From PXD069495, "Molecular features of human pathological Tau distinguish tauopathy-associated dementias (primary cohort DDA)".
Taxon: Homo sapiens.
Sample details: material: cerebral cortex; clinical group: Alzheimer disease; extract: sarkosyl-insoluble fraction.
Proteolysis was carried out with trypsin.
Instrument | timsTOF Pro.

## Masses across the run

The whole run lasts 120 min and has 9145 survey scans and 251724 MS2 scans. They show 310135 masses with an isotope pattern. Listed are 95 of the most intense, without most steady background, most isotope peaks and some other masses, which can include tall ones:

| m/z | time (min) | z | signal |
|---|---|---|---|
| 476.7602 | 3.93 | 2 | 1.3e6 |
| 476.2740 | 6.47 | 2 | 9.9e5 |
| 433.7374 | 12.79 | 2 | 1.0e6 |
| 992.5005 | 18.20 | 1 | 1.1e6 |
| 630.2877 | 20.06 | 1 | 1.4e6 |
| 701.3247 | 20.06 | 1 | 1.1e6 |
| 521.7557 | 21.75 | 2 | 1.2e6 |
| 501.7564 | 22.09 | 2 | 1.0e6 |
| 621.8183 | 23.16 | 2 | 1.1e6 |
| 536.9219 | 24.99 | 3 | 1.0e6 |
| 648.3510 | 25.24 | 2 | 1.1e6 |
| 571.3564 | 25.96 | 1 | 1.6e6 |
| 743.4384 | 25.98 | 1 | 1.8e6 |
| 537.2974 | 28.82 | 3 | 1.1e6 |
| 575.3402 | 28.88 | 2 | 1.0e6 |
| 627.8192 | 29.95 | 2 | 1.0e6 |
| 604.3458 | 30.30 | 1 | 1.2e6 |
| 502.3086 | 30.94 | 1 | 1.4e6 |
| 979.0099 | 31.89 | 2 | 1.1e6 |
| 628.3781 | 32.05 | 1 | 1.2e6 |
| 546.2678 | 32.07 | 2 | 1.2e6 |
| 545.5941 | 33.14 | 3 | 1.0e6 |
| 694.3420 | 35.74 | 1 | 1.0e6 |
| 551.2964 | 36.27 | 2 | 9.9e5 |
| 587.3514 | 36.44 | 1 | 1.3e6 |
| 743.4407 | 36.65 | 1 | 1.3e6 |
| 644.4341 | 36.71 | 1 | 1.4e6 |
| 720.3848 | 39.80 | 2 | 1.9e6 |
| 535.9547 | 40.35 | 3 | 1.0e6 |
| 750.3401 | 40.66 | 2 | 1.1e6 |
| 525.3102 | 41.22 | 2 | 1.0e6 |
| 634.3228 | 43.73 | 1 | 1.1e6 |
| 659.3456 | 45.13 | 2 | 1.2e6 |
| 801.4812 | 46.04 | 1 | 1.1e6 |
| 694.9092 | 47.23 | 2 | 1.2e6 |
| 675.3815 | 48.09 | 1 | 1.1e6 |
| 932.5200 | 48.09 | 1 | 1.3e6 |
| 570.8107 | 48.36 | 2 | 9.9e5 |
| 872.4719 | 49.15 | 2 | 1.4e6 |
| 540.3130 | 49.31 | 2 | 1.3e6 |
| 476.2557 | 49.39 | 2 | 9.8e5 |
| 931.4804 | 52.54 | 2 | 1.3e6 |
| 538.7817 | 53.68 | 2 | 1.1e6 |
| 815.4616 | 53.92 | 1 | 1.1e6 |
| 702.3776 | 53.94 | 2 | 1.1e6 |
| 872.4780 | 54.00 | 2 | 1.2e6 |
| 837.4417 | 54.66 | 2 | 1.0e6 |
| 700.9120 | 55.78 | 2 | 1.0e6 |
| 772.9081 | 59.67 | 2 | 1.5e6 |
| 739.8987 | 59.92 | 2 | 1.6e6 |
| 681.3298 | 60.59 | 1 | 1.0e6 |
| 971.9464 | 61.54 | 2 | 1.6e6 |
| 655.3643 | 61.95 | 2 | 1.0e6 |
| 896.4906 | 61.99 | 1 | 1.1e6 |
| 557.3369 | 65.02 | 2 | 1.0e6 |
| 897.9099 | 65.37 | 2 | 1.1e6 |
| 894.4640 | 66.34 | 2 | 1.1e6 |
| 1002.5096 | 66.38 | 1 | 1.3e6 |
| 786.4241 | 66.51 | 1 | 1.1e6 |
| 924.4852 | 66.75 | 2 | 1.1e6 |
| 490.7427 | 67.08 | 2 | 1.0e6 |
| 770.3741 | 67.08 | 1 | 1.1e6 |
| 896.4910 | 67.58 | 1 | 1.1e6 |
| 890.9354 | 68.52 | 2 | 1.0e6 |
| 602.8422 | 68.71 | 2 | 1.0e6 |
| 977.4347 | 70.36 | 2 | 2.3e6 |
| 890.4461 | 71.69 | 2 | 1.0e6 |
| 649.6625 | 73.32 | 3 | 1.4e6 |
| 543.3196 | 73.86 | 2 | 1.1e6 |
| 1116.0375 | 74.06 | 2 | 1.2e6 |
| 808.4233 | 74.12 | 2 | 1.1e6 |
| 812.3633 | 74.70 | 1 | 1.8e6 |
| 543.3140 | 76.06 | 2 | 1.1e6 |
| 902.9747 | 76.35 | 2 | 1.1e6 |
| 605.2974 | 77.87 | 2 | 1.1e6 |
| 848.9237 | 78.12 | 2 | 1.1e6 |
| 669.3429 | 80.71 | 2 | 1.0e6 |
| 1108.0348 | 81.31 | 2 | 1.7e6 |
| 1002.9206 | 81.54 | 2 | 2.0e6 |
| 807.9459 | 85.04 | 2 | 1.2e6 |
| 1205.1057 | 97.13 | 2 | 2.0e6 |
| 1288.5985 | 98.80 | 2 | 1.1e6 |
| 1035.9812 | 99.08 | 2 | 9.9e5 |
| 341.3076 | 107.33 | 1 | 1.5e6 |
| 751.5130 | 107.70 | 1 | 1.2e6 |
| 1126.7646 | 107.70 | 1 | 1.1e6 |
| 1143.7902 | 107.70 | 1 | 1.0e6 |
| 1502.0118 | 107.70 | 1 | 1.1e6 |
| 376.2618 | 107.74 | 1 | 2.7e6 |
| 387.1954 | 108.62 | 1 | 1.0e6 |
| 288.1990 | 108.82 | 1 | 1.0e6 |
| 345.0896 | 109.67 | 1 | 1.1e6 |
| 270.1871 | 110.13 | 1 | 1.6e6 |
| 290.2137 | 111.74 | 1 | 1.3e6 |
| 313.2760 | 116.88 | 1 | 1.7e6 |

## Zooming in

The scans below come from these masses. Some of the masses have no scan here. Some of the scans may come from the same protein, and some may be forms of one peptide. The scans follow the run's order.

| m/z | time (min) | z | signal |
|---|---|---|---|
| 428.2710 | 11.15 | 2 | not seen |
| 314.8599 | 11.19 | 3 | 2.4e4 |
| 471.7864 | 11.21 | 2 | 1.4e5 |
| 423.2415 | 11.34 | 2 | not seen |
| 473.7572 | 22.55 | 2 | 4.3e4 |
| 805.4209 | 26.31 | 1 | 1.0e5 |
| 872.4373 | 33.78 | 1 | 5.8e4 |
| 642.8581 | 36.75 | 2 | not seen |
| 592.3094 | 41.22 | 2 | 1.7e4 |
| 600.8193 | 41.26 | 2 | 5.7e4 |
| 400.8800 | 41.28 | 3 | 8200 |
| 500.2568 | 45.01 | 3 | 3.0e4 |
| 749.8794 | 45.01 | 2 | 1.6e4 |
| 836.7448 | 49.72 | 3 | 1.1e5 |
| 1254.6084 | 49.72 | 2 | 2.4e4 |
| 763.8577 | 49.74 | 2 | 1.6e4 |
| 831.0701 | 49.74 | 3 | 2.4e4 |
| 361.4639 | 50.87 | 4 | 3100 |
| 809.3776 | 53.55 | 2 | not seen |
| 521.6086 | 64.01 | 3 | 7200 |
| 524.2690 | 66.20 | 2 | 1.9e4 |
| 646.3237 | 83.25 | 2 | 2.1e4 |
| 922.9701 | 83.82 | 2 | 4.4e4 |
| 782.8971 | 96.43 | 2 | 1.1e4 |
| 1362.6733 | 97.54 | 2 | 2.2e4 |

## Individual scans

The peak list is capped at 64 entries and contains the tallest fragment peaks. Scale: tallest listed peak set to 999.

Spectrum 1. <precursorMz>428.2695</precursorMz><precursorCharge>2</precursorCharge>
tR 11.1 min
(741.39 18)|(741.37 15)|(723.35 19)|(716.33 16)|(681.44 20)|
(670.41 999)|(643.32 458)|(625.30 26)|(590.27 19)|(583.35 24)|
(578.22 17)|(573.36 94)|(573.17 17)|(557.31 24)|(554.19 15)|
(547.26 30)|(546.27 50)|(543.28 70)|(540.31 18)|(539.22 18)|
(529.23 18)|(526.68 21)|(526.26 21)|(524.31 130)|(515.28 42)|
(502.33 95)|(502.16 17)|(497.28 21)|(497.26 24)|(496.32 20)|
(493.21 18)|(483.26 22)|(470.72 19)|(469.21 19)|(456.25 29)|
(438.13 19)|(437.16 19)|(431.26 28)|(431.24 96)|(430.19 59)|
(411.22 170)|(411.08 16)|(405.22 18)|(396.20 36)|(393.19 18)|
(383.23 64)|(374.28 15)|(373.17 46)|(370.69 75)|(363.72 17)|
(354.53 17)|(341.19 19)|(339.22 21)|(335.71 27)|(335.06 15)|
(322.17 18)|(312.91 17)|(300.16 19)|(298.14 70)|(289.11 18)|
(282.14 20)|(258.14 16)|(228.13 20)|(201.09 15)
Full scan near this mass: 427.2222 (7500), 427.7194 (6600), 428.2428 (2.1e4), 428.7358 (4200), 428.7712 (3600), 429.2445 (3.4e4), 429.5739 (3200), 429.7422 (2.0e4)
Candidates, best first:
#1 GKPAELLK - 85%
Source protein: Transketolase (TKT, P29401)
Fragment annotation:
298.14  internal PAE
335.71  y6²⁺
411.22  internal PAEL
483.26  b5
502.33  y4
524.31  internal PAELL
573.36  y5
670.41  y6

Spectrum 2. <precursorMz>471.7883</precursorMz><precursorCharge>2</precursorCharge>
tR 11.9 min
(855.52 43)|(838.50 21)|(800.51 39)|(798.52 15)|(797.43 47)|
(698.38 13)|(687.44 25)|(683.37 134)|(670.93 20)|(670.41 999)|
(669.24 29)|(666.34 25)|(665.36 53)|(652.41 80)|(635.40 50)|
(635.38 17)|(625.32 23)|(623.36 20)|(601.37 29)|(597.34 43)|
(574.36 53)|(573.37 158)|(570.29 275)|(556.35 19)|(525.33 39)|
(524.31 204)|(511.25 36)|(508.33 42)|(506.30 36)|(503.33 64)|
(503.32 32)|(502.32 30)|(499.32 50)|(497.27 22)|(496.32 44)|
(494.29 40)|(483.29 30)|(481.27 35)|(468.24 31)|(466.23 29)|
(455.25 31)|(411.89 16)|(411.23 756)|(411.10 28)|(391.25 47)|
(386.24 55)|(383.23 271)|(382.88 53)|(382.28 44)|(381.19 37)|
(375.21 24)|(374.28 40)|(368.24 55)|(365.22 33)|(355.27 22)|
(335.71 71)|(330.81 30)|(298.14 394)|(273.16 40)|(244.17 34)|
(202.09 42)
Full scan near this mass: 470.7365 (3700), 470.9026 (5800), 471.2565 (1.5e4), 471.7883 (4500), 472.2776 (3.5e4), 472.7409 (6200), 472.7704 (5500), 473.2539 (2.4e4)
Against scan 1, this peptide measures about 87.04 Da heavier. Recurring here: that scan's y4, y5, y6 and y6²⁺. Moved by the same mass: that scan's b5 to 570.29 (b6 here).
Candidates, best first:
#1 SGKPAELLK - 99%
Source protein: Transketolase (TKT, P29401)
Fragment annotation:
298.14  internal PAE
335.71  y6²⁺
355.27  y3-H2O
391.25  y7-NH3²⁺
411.23  internal PAEL
502.32  y4
570.29  b6
573.37  y5
652.41  y6-H2O
665.36  b7-H2O
666.34  b7-NH3
670.41  y6
683.37  b7
798.52  y7
838.50  y8-NH3
855.52  y8

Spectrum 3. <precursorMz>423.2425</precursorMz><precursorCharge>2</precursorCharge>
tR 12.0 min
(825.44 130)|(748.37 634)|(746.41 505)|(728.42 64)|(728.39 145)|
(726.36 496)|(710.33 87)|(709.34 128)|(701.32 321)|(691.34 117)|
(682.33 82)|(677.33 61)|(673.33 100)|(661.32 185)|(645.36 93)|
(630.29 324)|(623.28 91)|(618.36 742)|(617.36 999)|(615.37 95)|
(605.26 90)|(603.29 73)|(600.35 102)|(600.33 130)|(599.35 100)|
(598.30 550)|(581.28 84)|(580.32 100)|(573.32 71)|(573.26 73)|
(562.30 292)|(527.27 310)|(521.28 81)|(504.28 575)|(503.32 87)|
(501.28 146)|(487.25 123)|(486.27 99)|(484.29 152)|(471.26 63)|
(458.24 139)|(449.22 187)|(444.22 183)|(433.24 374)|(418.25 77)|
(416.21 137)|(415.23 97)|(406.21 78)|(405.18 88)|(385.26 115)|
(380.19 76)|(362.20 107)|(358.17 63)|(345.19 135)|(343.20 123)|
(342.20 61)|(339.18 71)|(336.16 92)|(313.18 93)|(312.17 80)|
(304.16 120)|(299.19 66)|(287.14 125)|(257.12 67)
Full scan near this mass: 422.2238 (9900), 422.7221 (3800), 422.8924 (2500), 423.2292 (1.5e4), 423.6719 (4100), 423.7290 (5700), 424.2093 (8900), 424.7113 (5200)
Candidates, best first:
#1 VELAANTK - 99%
Source protein: Transketolase (TKT, P29401)
Fragment annotation:
287.14  internal ANT
342.20  b3
358.17  internal AANT
362.20  y3
415.23  y4-H2O
416.21  y4-NH3
433.24  y4
486.27  y5-H2O
487.25  y5-NH3
504.28  y5
580.32  b6-H2O
599.35  y6-H2O
600.33  y6-NH3
617.36  y6
682.33  b7-NH3
728.39  y7-H2O
746.41  y7

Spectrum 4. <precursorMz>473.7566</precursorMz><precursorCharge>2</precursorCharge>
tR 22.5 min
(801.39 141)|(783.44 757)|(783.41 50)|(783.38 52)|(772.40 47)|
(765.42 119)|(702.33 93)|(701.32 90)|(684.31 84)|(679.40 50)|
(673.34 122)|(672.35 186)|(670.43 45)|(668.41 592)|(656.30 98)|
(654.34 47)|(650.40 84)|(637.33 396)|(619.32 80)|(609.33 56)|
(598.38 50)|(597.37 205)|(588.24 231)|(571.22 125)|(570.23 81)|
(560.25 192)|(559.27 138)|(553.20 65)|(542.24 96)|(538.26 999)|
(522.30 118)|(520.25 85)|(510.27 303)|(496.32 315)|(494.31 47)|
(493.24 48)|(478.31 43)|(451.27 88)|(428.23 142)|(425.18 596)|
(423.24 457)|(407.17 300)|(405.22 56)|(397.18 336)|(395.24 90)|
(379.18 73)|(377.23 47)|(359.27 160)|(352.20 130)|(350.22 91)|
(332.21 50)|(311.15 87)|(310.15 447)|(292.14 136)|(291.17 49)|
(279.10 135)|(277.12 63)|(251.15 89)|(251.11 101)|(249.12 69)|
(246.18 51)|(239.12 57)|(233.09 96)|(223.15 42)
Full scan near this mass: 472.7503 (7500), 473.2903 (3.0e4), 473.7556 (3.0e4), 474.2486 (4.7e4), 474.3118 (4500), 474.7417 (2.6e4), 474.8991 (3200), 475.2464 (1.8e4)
Candidates, best first:
#1 YDATHLVK - 99%
Source protein: S-formylglutathione hydrolase (ESD, P10768)
Fragment annotation:
246.18  y2
251.11  a2
279.10  b2
292.14  internal ATH-H2O
310.15  internal ATH
352.20  internal THL
359.27  y3
423.24  internal ATHL
425.18  internal DATH
451.27  internal THLV
478.31  y4-H2O
496.32  y4
560.25  a5
570.23  b5-H2O
588.24  b5
597.37  y5
650.40  y6-H2O
668.41  y6
701.32  b6
765.42  y7-H2O
783.44  y7

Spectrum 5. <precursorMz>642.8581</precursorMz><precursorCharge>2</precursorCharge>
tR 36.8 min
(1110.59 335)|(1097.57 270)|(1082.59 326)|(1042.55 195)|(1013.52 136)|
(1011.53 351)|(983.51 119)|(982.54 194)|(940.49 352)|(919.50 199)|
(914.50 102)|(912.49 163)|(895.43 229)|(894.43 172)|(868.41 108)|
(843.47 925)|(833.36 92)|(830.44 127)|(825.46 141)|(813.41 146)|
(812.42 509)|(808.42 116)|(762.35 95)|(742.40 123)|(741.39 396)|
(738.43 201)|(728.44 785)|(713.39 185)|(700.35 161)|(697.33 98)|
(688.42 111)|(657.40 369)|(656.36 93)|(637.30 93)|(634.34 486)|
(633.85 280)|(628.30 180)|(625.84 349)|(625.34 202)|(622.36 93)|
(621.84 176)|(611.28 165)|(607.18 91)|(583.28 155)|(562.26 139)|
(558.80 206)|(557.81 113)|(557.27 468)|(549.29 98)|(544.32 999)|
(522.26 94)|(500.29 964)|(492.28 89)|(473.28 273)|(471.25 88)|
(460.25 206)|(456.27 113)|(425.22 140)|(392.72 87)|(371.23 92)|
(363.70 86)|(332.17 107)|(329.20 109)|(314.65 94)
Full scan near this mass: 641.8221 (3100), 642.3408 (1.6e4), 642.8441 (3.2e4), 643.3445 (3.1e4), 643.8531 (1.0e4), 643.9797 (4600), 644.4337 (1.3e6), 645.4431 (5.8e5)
Candidates, best first:
#1 GIDRDAIAQAVR - 99%
Source protein: Transketolase (TKT, P29401)
Fragment annotation:
314.65  b6²⁺
329.20  y6²⁺
425.22  b4-NH3
473.28  y4
500.29  y9²⁺
544.32  y5
549.29  y10-NH3²⁺
557.27  b5
557.81  y10²⁺
611.28  b6-NH3
628.30  b6
633.85  precursor-H2O²⁺
634.34  precursor-NH3²⁺
657.40  y6
728.44  y7
741.39  b7
812.42  b8
825.46  y8-H2O
843.47  y8
912.49  a9
940.49  b9
982.54  y9-NH3
1011.53  b10
1082.59  a11
1097.57  y10-NH3
1110.59  b11

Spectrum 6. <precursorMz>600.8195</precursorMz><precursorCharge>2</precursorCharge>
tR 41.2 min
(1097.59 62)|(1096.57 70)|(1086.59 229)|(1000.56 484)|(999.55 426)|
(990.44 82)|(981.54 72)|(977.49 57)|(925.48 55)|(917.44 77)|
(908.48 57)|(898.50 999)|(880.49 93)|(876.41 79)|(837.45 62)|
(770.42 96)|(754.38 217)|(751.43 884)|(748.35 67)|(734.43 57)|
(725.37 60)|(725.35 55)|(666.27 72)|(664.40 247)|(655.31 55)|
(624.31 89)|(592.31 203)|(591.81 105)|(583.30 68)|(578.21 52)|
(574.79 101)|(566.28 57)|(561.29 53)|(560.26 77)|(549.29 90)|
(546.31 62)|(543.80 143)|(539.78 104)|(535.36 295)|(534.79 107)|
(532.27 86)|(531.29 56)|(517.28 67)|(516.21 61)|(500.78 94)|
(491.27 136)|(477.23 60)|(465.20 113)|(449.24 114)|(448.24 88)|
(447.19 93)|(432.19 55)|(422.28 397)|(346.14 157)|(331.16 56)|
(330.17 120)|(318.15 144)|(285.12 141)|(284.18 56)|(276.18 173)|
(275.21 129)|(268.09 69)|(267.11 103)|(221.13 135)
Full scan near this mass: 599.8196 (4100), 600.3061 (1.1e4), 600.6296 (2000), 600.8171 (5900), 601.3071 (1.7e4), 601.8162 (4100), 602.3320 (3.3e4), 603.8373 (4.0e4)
Candidates, best first:
#1 NSTFSEIFKK - 99%
Source protein: Transketolase (TKT, P29401)
Fragment annotation:
275.21  y2
285.12  b3-H2O
330.17  internal SEI
422.28  y3
432.19  b4-H2O
465.20  internal TFSE
491.27  y8-H2O²⁺
534.79  y9-H2O²⁺
535.36  y4
543.80  y9²⁺
591.81  precursor-H2O²⁺
592.31  precursor-NH3²⁺
664.40  y5
666.27  b6
751.43  y6
880.49  y7-H2O
898.50  y7
981.54  y8-H2O
999.55  y8
1000.56  y8 iso1
1086.59  y9

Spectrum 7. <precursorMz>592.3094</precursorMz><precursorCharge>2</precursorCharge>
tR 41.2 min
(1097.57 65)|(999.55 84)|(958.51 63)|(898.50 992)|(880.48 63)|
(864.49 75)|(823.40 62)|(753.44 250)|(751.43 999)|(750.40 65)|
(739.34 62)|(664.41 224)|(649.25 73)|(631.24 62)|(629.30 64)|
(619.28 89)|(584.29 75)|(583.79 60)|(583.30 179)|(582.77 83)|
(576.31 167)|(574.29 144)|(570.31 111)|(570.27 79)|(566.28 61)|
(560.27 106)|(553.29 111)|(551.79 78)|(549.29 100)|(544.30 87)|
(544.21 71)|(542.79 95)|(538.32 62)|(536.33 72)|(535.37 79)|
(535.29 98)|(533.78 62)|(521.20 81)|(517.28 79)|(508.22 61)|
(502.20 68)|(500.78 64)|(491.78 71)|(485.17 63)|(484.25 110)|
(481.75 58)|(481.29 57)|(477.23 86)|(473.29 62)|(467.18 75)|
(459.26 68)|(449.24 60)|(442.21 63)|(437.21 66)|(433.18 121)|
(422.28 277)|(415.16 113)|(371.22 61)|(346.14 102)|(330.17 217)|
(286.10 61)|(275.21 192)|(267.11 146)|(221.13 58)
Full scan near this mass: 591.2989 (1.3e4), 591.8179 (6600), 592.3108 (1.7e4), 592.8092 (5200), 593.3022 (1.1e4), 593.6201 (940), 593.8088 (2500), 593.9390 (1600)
Relative to scan 6, the neutral mass is about 17.02 Da lighter. Shared peaks include that scan's y2, y3, y4, y5, y6, y7 and y8. Moved by the same mass: that scan's b6 to 649.25.
Candidates, best first:
#1 N(-nh3)STFSEIFKK - 70%
Source protein: Transketolase (TKT, P29401), if the peptide is right
Fragment annotation:
275.21  y2
286.10  b3
330.17  internal SEI
415.16  b4-H2O
422.28  y3
433.18  b4
477.23  internal FSEI
502.20  b5-H2O
535.29  y9-NH3²⁺
535.37  y4
583.30  precursor-H2O²⁺
583.79  precursor-NH3²⁺
584.29  precursor-NH3²⁺ iso1
631.24  b6-H2O
649.25  b6
664.41  y5
751.43  y6
880.48  y7-H2O
898.50  y7
999.55  y8

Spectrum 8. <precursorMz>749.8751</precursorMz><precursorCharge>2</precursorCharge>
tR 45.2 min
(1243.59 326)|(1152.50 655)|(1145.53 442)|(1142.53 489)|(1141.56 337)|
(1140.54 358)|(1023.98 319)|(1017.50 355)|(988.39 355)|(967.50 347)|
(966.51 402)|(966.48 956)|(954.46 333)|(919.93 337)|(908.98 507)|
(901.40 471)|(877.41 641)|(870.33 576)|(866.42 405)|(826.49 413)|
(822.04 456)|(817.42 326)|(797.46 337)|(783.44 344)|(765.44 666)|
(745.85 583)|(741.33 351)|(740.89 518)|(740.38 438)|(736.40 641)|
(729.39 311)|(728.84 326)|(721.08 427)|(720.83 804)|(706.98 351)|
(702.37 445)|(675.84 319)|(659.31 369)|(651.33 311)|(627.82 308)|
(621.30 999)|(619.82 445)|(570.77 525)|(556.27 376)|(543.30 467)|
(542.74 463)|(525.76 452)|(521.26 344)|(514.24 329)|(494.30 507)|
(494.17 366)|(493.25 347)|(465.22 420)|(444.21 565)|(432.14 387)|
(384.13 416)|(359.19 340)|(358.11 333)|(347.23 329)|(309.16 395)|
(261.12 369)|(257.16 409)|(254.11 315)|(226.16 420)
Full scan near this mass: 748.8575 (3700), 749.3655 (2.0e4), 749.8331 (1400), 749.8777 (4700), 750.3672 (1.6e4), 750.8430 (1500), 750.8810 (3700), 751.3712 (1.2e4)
Candidates, best first:
#1 SGLTC(pam)TEQNFISK - 90%
Source protein: S-formylglutathione hydrolase (ESD, P10768)
Fragment annotation:
347.23  y3
359.19  b4
494.30  y4
570.77  y9²⁺
621.30  y10²⁺
736.40  y6
966.48  y8
988.39  b9-NH3
1140.54  y9
1152.50  b10

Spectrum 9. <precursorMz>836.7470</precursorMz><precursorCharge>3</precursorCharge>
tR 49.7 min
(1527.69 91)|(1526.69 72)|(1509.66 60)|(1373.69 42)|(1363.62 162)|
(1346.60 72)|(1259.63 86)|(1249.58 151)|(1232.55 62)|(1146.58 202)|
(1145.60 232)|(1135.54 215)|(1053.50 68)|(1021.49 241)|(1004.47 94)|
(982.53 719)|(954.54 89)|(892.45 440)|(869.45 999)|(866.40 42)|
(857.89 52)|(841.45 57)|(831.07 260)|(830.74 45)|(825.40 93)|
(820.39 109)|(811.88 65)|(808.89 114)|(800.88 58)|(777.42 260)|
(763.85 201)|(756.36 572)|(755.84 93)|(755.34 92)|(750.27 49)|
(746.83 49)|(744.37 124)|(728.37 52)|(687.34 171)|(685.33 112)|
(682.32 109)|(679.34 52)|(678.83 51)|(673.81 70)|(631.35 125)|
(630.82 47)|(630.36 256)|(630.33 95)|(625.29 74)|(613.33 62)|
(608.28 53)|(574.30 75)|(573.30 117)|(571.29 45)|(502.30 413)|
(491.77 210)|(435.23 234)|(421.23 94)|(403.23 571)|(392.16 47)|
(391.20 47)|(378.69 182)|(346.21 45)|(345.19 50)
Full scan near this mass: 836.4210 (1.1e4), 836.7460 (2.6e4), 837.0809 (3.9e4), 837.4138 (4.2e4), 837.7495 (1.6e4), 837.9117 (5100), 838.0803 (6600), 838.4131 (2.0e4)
Candidates, best first:
#1 TSRPENAIIYNNNEDFQVGQAK - 99%
Source protein: Transketolase (TKT, P29401)
Fragment annotation:
345.19  b3
346.21  y3
378.69  b7²⁺
391.20  internal IYN
392.16  internal YNN
403.23  y4
435.23  b8²⁺
491.77  b9²⁺
502.30  y5
571.29  b5
573.30  b10²⁺
613.33  y6-NH3
625.29  y11²⁺
630.33  b11²⁺
630.36  y6
673.81  y12-NH3²⁺
678.83  b12-NH3²⁺
679.34  b12-NH3²⁺ iso1
682.32  y12²⁺
685.33  b6
687.34  b12²⁺
728.37  a7
744.37  b13²⁺
755.34  y13-NH3²⁺
755.84  y13-NH3²⁺ iso1
756.36  b7
763.85  y13²⁺
777.42  y7
808.89  b14²⁺
811.88  y14-NH3²⁺
820.39  y14²⁺
830.74  precursor-H2O³⁺
831.07  precursor-NH3³⁺
841.45  a8
857.89  b15-NH3²⁺
866.40  b15²⁺
869.45  b8
892.45  y8
954.54  a9
982.53  b9
1004.47  y9-NH3
1021.49  y9
1053.50  b18²⁺
1135.54  y10
1145.60  b10
1232.55  y11-NH3
1249.58  y11
1259.63  b11
1346.60  y12-NH3
1363.62  y12
1373.69  b12
1509.66  y13-NH3
1526.69  y13
1527.69  y13 iso1

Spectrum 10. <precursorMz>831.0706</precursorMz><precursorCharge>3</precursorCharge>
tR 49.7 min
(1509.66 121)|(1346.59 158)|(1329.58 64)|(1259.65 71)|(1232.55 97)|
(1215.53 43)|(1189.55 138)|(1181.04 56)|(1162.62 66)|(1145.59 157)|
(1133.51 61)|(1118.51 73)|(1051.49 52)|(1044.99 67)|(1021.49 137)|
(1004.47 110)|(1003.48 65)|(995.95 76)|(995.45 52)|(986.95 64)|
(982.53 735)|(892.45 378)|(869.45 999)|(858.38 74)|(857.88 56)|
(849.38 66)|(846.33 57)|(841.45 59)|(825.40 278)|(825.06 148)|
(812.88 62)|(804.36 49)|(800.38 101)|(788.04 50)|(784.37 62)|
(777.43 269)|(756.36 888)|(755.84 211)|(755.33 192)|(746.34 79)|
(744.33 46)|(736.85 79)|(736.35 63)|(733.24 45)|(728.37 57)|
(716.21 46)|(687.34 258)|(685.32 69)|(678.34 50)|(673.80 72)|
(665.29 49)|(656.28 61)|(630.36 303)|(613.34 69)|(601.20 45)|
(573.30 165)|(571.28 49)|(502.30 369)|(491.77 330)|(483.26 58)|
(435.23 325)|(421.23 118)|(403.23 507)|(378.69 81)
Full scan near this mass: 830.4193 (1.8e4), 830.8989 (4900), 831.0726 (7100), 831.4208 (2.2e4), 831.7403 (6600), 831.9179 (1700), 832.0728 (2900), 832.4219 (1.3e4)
Relative to scan 9, this peptide measures about 17.03 Da lighter. The peaks in common include scan 9's b11, b12²⁺, y4, y5, y6, y7, y8 and y9. Shifted by that mass, divided by the ion's charge: that scan's b14²⁺ to 800.38, b15²⁺ to 857.88, b18²⁺ to 1044.99, y10 to 1118.51, y11 to 1232.55.
Candidates, best first:
#1 TSRPENAIIYNNN(-nh3)EDFQVGQAK - 70%
Source protein: Transketolase (TKT, P29401), if the peptide is right
Fragment annotation:
378.69  b7²⁺
403.23  y4
435.23  b8²⁺
483.26  b9-NH3²⁺
491.77  b9²⁺
502.30  y5
571.28  b5
573.30  b10²⁺
613.34  y6-NH3
630.36  y6
665.29  y12-NH3²⁺
673.80  y12²⁺
678.34  b12-H2O²⁺
685.32  b6
687.34  b12²⁺
728.37  a7
755.33  y13²⁺
755.84  y13²⁺ iso1
756.36  b7
777.43  y7
800.38  b14²⁺
825.06  precursor-H2O³⁺
825.40  precursor-NH3³⁺
841.45  a8
849.38  b15-NH3²⁺
857.88  b15²⁺
858.38  b15²⁺ iso1
869.45  b8
892.45  y8
982.53  b9
986.95  b17-NH3²⁺
995.45  b17²⁺
995.95  b17²⁺ iso1
1003.48  y9-H2O
1004.47  y9-NH3
1021.49  y9
1044.99  b18²⁺
1118.51  y10
1145.59  b10
1215.53  y11-NH3
1232.55  y11
1259.65  b11
1329.58  y12-NH3
1346.59  y12
1509.66  y13

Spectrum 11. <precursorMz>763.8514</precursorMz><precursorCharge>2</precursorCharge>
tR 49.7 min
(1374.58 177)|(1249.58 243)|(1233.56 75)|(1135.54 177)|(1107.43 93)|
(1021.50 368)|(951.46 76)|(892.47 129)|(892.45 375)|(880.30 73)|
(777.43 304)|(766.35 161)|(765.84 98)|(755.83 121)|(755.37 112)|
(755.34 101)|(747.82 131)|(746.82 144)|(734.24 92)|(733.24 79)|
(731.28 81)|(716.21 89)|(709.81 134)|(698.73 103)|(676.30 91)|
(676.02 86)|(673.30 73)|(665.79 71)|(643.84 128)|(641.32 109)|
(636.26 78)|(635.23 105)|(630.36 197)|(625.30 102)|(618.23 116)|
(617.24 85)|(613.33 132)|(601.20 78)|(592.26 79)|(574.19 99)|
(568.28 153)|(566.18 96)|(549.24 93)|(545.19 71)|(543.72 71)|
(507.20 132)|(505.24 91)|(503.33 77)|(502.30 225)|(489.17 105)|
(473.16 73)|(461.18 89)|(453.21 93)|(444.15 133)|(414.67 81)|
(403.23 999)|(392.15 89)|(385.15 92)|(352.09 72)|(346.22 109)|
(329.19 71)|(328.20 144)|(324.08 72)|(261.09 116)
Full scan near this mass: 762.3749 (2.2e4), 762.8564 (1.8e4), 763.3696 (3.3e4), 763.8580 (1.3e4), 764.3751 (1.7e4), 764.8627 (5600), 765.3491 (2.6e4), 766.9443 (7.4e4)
Against scan 9, this peptide measures about 981.53 Da lighter. The two peak together, so the shorter may have broken off the longer in the ion source. The peaks in common include that scan's y5, y6, y7, y8, y9, y10, y11 and y11²⁺. Moved by the same mass: scan 9's b12 to 392.15 (b3 here).
Candidates, best first:
#1 YNNNEDFQVGQAK - 99%
Source protein: Transketolase (TKT, P29401)
Fragment annotation:
261.09  b2-NH3
328.20  y3-H2O
329.19  y3-NH3
346.22  y3
392.15  b3
403.23  y4
473.16  internal NNED
489.17  b4-NH3
502.30  y5
568.28  y10²⁺
613.33  y6-NH3
617.24  b5-H2O
618.23  b5-NH3
625.30  y11²⁺
630.36  y6
635.23  b5
673.30  y12-H2O²⁺
733.24  b6-NH3
755.34  precursor-NH3²⁺
755.83  precursor-NH3²⁺ iso1
777.43  y7
880.30  b7-NH3
892.45  y8
1021.50  y9
1107.43  b9-NH3
1135.54  y10
1249.58  y11

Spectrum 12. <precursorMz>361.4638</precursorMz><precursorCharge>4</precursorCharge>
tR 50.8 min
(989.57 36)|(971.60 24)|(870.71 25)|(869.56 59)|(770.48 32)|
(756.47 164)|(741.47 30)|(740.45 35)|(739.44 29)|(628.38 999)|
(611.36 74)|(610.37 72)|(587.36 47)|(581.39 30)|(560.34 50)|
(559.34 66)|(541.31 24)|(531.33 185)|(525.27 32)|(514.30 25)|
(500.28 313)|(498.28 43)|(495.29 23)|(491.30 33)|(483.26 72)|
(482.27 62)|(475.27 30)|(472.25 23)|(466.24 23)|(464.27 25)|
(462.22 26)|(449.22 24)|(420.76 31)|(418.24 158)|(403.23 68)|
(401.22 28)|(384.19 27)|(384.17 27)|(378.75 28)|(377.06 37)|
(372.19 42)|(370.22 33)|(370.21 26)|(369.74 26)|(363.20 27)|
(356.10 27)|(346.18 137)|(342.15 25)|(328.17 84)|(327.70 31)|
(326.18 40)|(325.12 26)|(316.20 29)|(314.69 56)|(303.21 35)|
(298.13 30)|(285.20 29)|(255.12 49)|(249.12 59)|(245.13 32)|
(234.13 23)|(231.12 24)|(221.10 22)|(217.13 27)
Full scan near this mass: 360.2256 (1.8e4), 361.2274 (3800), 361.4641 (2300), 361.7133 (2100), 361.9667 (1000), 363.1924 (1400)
Candidates, best first:
#1 LDPFTIKPLDRK - 99%
Source protein: Transketolase (TKT, P29401)
Fragment annotation:
217.13  internal PF-CO
245.13  internal PF
303.21  y2
314.69  y5²⁺
328.17  internal PFT-H2O
346.18  internal PFT
369.74  y6-H2O²⁺
370.22  y6-NH3²⁺
401.22  y3-NH3
418.24  y3
482.27  internal PLDR
514.30  y4-NH3
531.33  y4
559.34  y9²⁺
587.36  internal PFTIK
610.37  y5-H2O
611.36  y5-NH3
628.38  y5
739.44  y6-NH3
756.47  y6
869.56  y7

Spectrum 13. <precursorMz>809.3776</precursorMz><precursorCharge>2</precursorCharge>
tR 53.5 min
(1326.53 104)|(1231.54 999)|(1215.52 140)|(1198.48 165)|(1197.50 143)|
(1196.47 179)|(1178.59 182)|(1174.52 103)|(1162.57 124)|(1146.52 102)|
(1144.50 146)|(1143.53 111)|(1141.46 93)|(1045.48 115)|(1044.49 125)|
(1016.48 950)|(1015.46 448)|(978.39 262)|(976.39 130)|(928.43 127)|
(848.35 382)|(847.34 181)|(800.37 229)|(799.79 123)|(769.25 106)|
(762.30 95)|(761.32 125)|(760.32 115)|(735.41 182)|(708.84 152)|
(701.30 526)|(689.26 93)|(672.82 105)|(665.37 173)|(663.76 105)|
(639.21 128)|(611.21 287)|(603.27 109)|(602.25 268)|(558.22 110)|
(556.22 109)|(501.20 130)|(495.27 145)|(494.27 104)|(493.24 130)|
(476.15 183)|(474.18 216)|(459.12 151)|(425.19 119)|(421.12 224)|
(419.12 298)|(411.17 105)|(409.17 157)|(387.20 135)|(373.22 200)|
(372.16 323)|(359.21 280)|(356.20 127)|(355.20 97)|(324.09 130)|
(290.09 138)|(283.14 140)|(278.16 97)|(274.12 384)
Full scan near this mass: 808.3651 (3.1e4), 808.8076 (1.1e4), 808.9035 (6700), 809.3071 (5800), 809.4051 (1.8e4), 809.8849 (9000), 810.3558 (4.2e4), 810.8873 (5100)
Candidates, best first:
#1 MAAISESNINLC(pam)GSH - 99%
Source protein: Transketolase (TKT, P29401)
Fragment annotation:
274.12  b3
359.21  a4
387.20  b4
474.18  y4
603.27  b6
672.82  y12²⁺
701.30  y6
800.37  precursor-H2O²⁺
928.43  y8
1015.46  y9
1144.50  y10
1231.54  y11

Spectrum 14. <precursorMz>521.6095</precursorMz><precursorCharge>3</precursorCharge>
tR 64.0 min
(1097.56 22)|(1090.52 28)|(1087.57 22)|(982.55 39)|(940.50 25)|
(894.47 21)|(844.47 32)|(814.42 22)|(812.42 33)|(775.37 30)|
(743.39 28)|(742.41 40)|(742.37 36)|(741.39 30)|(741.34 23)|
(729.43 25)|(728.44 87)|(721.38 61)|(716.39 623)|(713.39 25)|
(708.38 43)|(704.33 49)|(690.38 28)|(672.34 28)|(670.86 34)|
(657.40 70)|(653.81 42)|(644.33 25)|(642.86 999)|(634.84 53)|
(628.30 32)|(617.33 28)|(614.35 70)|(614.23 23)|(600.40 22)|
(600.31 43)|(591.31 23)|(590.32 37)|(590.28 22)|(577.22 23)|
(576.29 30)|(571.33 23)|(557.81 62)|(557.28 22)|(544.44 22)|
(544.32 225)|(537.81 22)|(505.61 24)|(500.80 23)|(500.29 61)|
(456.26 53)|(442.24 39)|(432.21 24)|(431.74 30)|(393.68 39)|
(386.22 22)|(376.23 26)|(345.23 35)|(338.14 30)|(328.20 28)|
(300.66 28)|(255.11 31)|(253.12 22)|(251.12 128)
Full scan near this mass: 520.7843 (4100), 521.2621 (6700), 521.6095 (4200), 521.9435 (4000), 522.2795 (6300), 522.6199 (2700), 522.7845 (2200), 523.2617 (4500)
Relative to scan 5, this peptide measures about 278.11 Da heavier. Shared peaks include scan 5's y5, y6, y7, y9²⁺ and y10²⁺. Shifted by that mass: scan 5's b8 to 1090.52 (b10 here).
Candidates, best first:
#1 MFGIDRDAIAQAVR - 99%
Source protein: Transketolase (TKT, P29401)
Fragment annotation:
251.12  a2
328.20  y3-NH3
345.23  y3
456.26  y4-NH3
500.29  y9²⁺
544.32  y5
557.81  y10²⁺
614.35  y11²⁺
642.86  y12²⁺
657.40  y6
716.39  y13²⁺
728.44  y7
982.55  y9-NH3
1090.52  b10
1097.56  y10-NH3

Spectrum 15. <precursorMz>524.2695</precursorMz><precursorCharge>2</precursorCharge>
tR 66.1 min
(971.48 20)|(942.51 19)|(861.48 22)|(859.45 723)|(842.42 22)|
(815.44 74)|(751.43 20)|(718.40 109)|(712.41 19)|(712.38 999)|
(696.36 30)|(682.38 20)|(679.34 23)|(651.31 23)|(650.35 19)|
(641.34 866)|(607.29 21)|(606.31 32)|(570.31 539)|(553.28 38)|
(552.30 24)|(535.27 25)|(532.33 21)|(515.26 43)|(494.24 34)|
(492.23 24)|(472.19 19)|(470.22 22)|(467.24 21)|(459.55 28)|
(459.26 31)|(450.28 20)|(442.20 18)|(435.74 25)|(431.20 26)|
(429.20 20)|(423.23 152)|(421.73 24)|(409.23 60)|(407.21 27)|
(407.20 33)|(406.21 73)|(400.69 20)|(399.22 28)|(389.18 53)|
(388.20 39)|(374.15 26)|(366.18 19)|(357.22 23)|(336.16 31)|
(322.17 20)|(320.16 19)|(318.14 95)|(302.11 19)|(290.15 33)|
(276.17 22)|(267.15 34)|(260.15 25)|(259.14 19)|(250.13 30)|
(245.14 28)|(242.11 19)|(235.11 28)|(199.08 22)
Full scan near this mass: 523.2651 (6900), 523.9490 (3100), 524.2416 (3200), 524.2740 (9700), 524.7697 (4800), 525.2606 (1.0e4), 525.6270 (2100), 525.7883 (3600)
Candidates, best first:
#1 STFAAFFTR - 99%
Source protein: Transketolase (TKT, P29401)
Fragment annotation:
259.14  y2-NH3
276.17  y2
290.15  internal FAA
318.14  b3-H2O
320.16  internal TFA
336.16  b3
366.18  internal AFF
389.18  b4-H2O
406.21  y3-NH3
407.20  b4
423.23  y3
515.26  precursor-H2O²⁺
552.30  y4-H2O
553.28  y4-NH3
570.31  y4
607.29  b6-H2O
641.34  y5
712.38  y6
842.42  y7-NH3
859.45  y7

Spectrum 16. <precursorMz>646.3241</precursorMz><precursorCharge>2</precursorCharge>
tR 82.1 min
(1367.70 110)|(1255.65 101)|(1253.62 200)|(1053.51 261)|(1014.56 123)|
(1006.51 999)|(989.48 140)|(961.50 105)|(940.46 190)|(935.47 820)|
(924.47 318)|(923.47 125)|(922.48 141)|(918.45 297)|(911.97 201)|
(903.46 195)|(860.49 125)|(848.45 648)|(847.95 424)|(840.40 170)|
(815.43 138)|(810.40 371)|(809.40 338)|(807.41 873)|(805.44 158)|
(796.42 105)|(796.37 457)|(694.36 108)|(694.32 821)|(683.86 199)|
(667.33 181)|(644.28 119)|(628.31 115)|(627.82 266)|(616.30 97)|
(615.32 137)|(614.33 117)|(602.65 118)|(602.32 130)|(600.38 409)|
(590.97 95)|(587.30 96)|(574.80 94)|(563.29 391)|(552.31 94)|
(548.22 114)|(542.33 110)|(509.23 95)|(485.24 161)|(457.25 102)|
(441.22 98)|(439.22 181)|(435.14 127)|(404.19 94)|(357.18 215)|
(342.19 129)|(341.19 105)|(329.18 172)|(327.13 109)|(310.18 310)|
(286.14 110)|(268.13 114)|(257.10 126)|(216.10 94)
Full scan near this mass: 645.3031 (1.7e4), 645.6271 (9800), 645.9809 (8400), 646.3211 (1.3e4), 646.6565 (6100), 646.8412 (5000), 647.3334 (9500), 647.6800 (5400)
Candidates, best first:
#1 DGLAQLMC(pam)ELK - 99%
Source protein: Bifunctional epoxide hydrolase 2 (EPHX2, P34913)
Fragment annotation:
268.13  b3-H2O
286.14  b3
357.18  b4
435.14  internal MC(pam)E
485.24  b5
563.29  y4
694.32  y5
807.41  y6
935.47  y7
989.48  y8-NH3
1006.51  y8
Probably mixed in: LQSQLLSLEKEVEEYK (3+), giving y2 310.18, b3 329.18, y5 667.33, y6 796.37, y7 924.47, y8 1053.51, y10 1253.62

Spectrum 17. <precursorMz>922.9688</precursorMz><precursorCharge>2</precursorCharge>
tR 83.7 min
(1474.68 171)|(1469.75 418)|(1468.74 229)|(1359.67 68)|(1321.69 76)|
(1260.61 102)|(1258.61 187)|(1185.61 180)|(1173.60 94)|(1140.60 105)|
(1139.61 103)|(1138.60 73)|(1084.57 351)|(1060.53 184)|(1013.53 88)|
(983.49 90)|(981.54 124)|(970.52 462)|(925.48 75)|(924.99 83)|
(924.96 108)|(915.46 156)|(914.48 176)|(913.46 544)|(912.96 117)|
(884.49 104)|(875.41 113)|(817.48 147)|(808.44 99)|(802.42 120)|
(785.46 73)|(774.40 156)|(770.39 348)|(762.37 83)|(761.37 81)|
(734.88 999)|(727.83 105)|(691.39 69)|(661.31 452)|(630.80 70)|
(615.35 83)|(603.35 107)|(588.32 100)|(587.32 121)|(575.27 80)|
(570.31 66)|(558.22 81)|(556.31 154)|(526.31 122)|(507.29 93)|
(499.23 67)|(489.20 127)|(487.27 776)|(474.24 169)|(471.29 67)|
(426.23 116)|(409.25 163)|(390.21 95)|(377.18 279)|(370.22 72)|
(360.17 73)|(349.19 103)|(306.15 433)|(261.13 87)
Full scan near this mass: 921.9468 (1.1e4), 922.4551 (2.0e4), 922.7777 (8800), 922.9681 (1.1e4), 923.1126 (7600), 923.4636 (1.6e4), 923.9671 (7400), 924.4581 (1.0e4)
Candidates, best first:
#1 SAFAPIC(pam)NPVLC(pam)PWGK - 99%
Source protein: S-formylglutathione hydrolase (ESD, P10768)
Fragment annotation:
306.15  b3
349.19  a4
377.18  b4
390.21  y3
474.24  b5
487.27  y4
587.32  b6
661.31  y5
734.88  y12²⁺
761.37  b7
770.39  y13²⁺
774.40  y6
875.41  b8
970.52  y8
1084.57  y9
1258.61  y10
1468.74  y12

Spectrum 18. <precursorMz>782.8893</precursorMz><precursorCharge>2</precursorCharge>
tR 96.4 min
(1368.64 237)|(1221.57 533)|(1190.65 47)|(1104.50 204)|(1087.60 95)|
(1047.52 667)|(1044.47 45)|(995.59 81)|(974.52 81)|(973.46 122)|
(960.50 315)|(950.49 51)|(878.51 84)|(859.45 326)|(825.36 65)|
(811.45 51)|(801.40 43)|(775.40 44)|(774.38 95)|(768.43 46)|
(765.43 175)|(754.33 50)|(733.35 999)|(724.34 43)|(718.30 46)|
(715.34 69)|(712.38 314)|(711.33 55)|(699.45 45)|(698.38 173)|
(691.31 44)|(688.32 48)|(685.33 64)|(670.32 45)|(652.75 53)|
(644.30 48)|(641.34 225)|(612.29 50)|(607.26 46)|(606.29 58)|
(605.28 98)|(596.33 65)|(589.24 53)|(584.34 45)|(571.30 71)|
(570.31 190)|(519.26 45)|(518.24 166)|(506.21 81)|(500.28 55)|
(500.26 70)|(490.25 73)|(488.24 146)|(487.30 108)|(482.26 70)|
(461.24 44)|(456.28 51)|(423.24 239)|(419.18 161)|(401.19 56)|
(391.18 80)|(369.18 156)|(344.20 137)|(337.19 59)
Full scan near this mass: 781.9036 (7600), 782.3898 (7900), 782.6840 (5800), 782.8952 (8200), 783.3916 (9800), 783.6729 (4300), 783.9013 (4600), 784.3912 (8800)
Compared with scan 15, this peptide measures about 517.24 Da heavier. Shared peaks include scan 15's y3, y4, y5, y6 and y7.
Candidates, best first:
#1 VPFC(pam)STFAAFFTR - 99%
Source protein: Transketolase (TKT, P29401)
Fragment annotation:
344.20  b3
419.18  internal PFC(pam)
423.24  y3
490.25  a4
506.21  internal PFC(pam)S
518.24  b4
570.31  y4
605.28  b5
607.26  internal PFC(pam)ST
641.34  y5
688.32  b6-H2O
712.38  y6
724.34  y12-H2O²⁺
733.35  y12²⁺
754.33  internal PFC(pam)STF
774.38  precursor-NH3²⁺
859.45  y7
960.50  y8
1047.52  y9
1221.57  y10
1368.64  y11

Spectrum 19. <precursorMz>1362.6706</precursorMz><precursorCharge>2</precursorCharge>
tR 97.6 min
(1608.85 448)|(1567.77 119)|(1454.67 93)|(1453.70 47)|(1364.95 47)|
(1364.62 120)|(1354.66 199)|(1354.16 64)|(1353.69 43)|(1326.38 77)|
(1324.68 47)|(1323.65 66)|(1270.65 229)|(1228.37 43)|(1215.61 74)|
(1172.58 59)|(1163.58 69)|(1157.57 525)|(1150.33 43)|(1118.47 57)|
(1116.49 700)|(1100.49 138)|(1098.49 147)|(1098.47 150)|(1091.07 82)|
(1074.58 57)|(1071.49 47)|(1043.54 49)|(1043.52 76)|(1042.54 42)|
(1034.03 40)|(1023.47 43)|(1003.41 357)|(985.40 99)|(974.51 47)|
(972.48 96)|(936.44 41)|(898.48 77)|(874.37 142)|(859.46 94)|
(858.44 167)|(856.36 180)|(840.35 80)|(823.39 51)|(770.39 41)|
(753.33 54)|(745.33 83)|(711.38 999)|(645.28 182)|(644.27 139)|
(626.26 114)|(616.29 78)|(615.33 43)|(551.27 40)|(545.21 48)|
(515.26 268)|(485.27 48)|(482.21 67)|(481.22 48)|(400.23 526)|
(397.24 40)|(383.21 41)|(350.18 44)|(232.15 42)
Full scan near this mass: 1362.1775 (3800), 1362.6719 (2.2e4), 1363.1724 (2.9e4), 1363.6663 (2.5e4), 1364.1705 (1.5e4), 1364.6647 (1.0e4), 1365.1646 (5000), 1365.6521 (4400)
Candidates, best first:
#1 MYSYVTEELPQLINANFPVDPQR - 99%
Source protein: S-formylglutathione hydrolase (ESD, P10768)
Fragment annotation:
383.21  y3-NH3
400.23  y3
515.26  y4
545.21  b4
626.26  b5-H2O
644.27  b5
711.38  y6
745.33  b6
856.36  b7-H2O
858.44  y7
874.37  b7
972.48  y8
985.40  b8-H2O
1003.41  b8
1043.52  y9
1098.49  b9-H2O
1116.49  b9
1157.57  y10
1163.58  y20-NH3²⁺
1215.61  y21²⁺
1270.65  y11
1353.69  precursor-H2O²⁺
1354.16  precursor-NH3²⁺
1354.66  precursor-NH3²⁺ iso1
1454.67  b12
1567.77  b13
1608.85  y14

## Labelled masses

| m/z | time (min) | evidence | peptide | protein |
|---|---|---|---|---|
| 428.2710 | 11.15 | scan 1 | GKPAELLK | TKT |
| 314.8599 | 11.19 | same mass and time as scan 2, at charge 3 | SGKPAELLK | TKT |
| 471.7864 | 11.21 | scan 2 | SGKPAELLK | TKT |
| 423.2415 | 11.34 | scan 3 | VELAANTK | TKT |
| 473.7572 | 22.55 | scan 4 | YDATHLVK | ESD |
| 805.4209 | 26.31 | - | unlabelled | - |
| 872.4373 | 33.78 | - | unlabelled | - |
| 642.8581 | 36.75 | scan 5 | GIDRDAIAQAVR | TKT |
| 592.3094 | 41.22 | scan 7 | N(-nh3)STFSEIFKK (uncertain) | TKT, if the peptide is right |
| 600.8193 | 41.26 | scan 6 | NSTFSEIFKK | TKT |
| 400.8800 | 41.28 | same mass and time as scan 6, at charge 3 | NSTFSEIFKK | TKT |
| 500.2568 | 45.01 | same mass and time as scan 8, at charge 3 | SGLTC(pam)TEQNFISK | ESD |
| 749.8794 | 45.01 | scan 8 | SGLTC(pam)TEQNFISK | ESD |
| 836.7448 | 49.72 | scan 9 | TSRPENAIIYNNNEDFQVGQAK | TKT |
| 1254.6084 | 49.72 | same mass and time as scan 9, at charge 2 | TSRPENAIIYNNNEDFQVGQAK | TKT |
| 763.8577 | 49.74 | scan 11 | YNNNEDFQVGQAK | TKT |
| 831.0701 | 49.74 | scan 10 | TSRPENAIIYNNN(-nh3)EDFQVGQAK (uncertain) | TKT, if the peptide is right |
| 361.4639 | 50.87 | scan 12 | LDPFTIKPLDRK | TKT |
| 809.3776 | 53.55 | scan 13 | MAAISESNINLC(pam)GSH | TKT |
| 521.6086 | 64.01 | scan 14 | MFGIDRDAIAQAVR | TKT |
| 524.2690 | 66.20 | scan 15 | STFAAFFTR | TKT |
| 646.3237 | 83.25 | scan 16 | DGLAQLMC(pam)ELK | EPHX2 |
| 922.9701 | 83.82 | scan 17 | SAFAPIC(pam)NPVLC(pam)PWGK | ESD |
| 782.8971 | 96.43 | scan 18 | VPFC(pam)STFAAFFTR | TKT |
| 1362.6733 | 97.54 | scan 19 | MYSYVTEELPQLINANFPVDPQR | ESD |

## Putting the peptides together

- Scans 1, 2, 3, 5, 6, 9, 11, 12, 13, 14, 15 and 18: 12 peptides of Transketolase (TKT, P29401). These scans cover residues 344-353, 383-395, 402-416, 458-465, 472-493, 532-543 and 595-617 of its 623 residues. Scans 7 and 10 may belong here too.
- Scans 4, 8, 17 and 19: 4 peptides of S-formylglutathione hydrolase (ESD, P10768). These scans cover residues 52-64, 120-142, 170-185 and 202-209 of its 282 residues.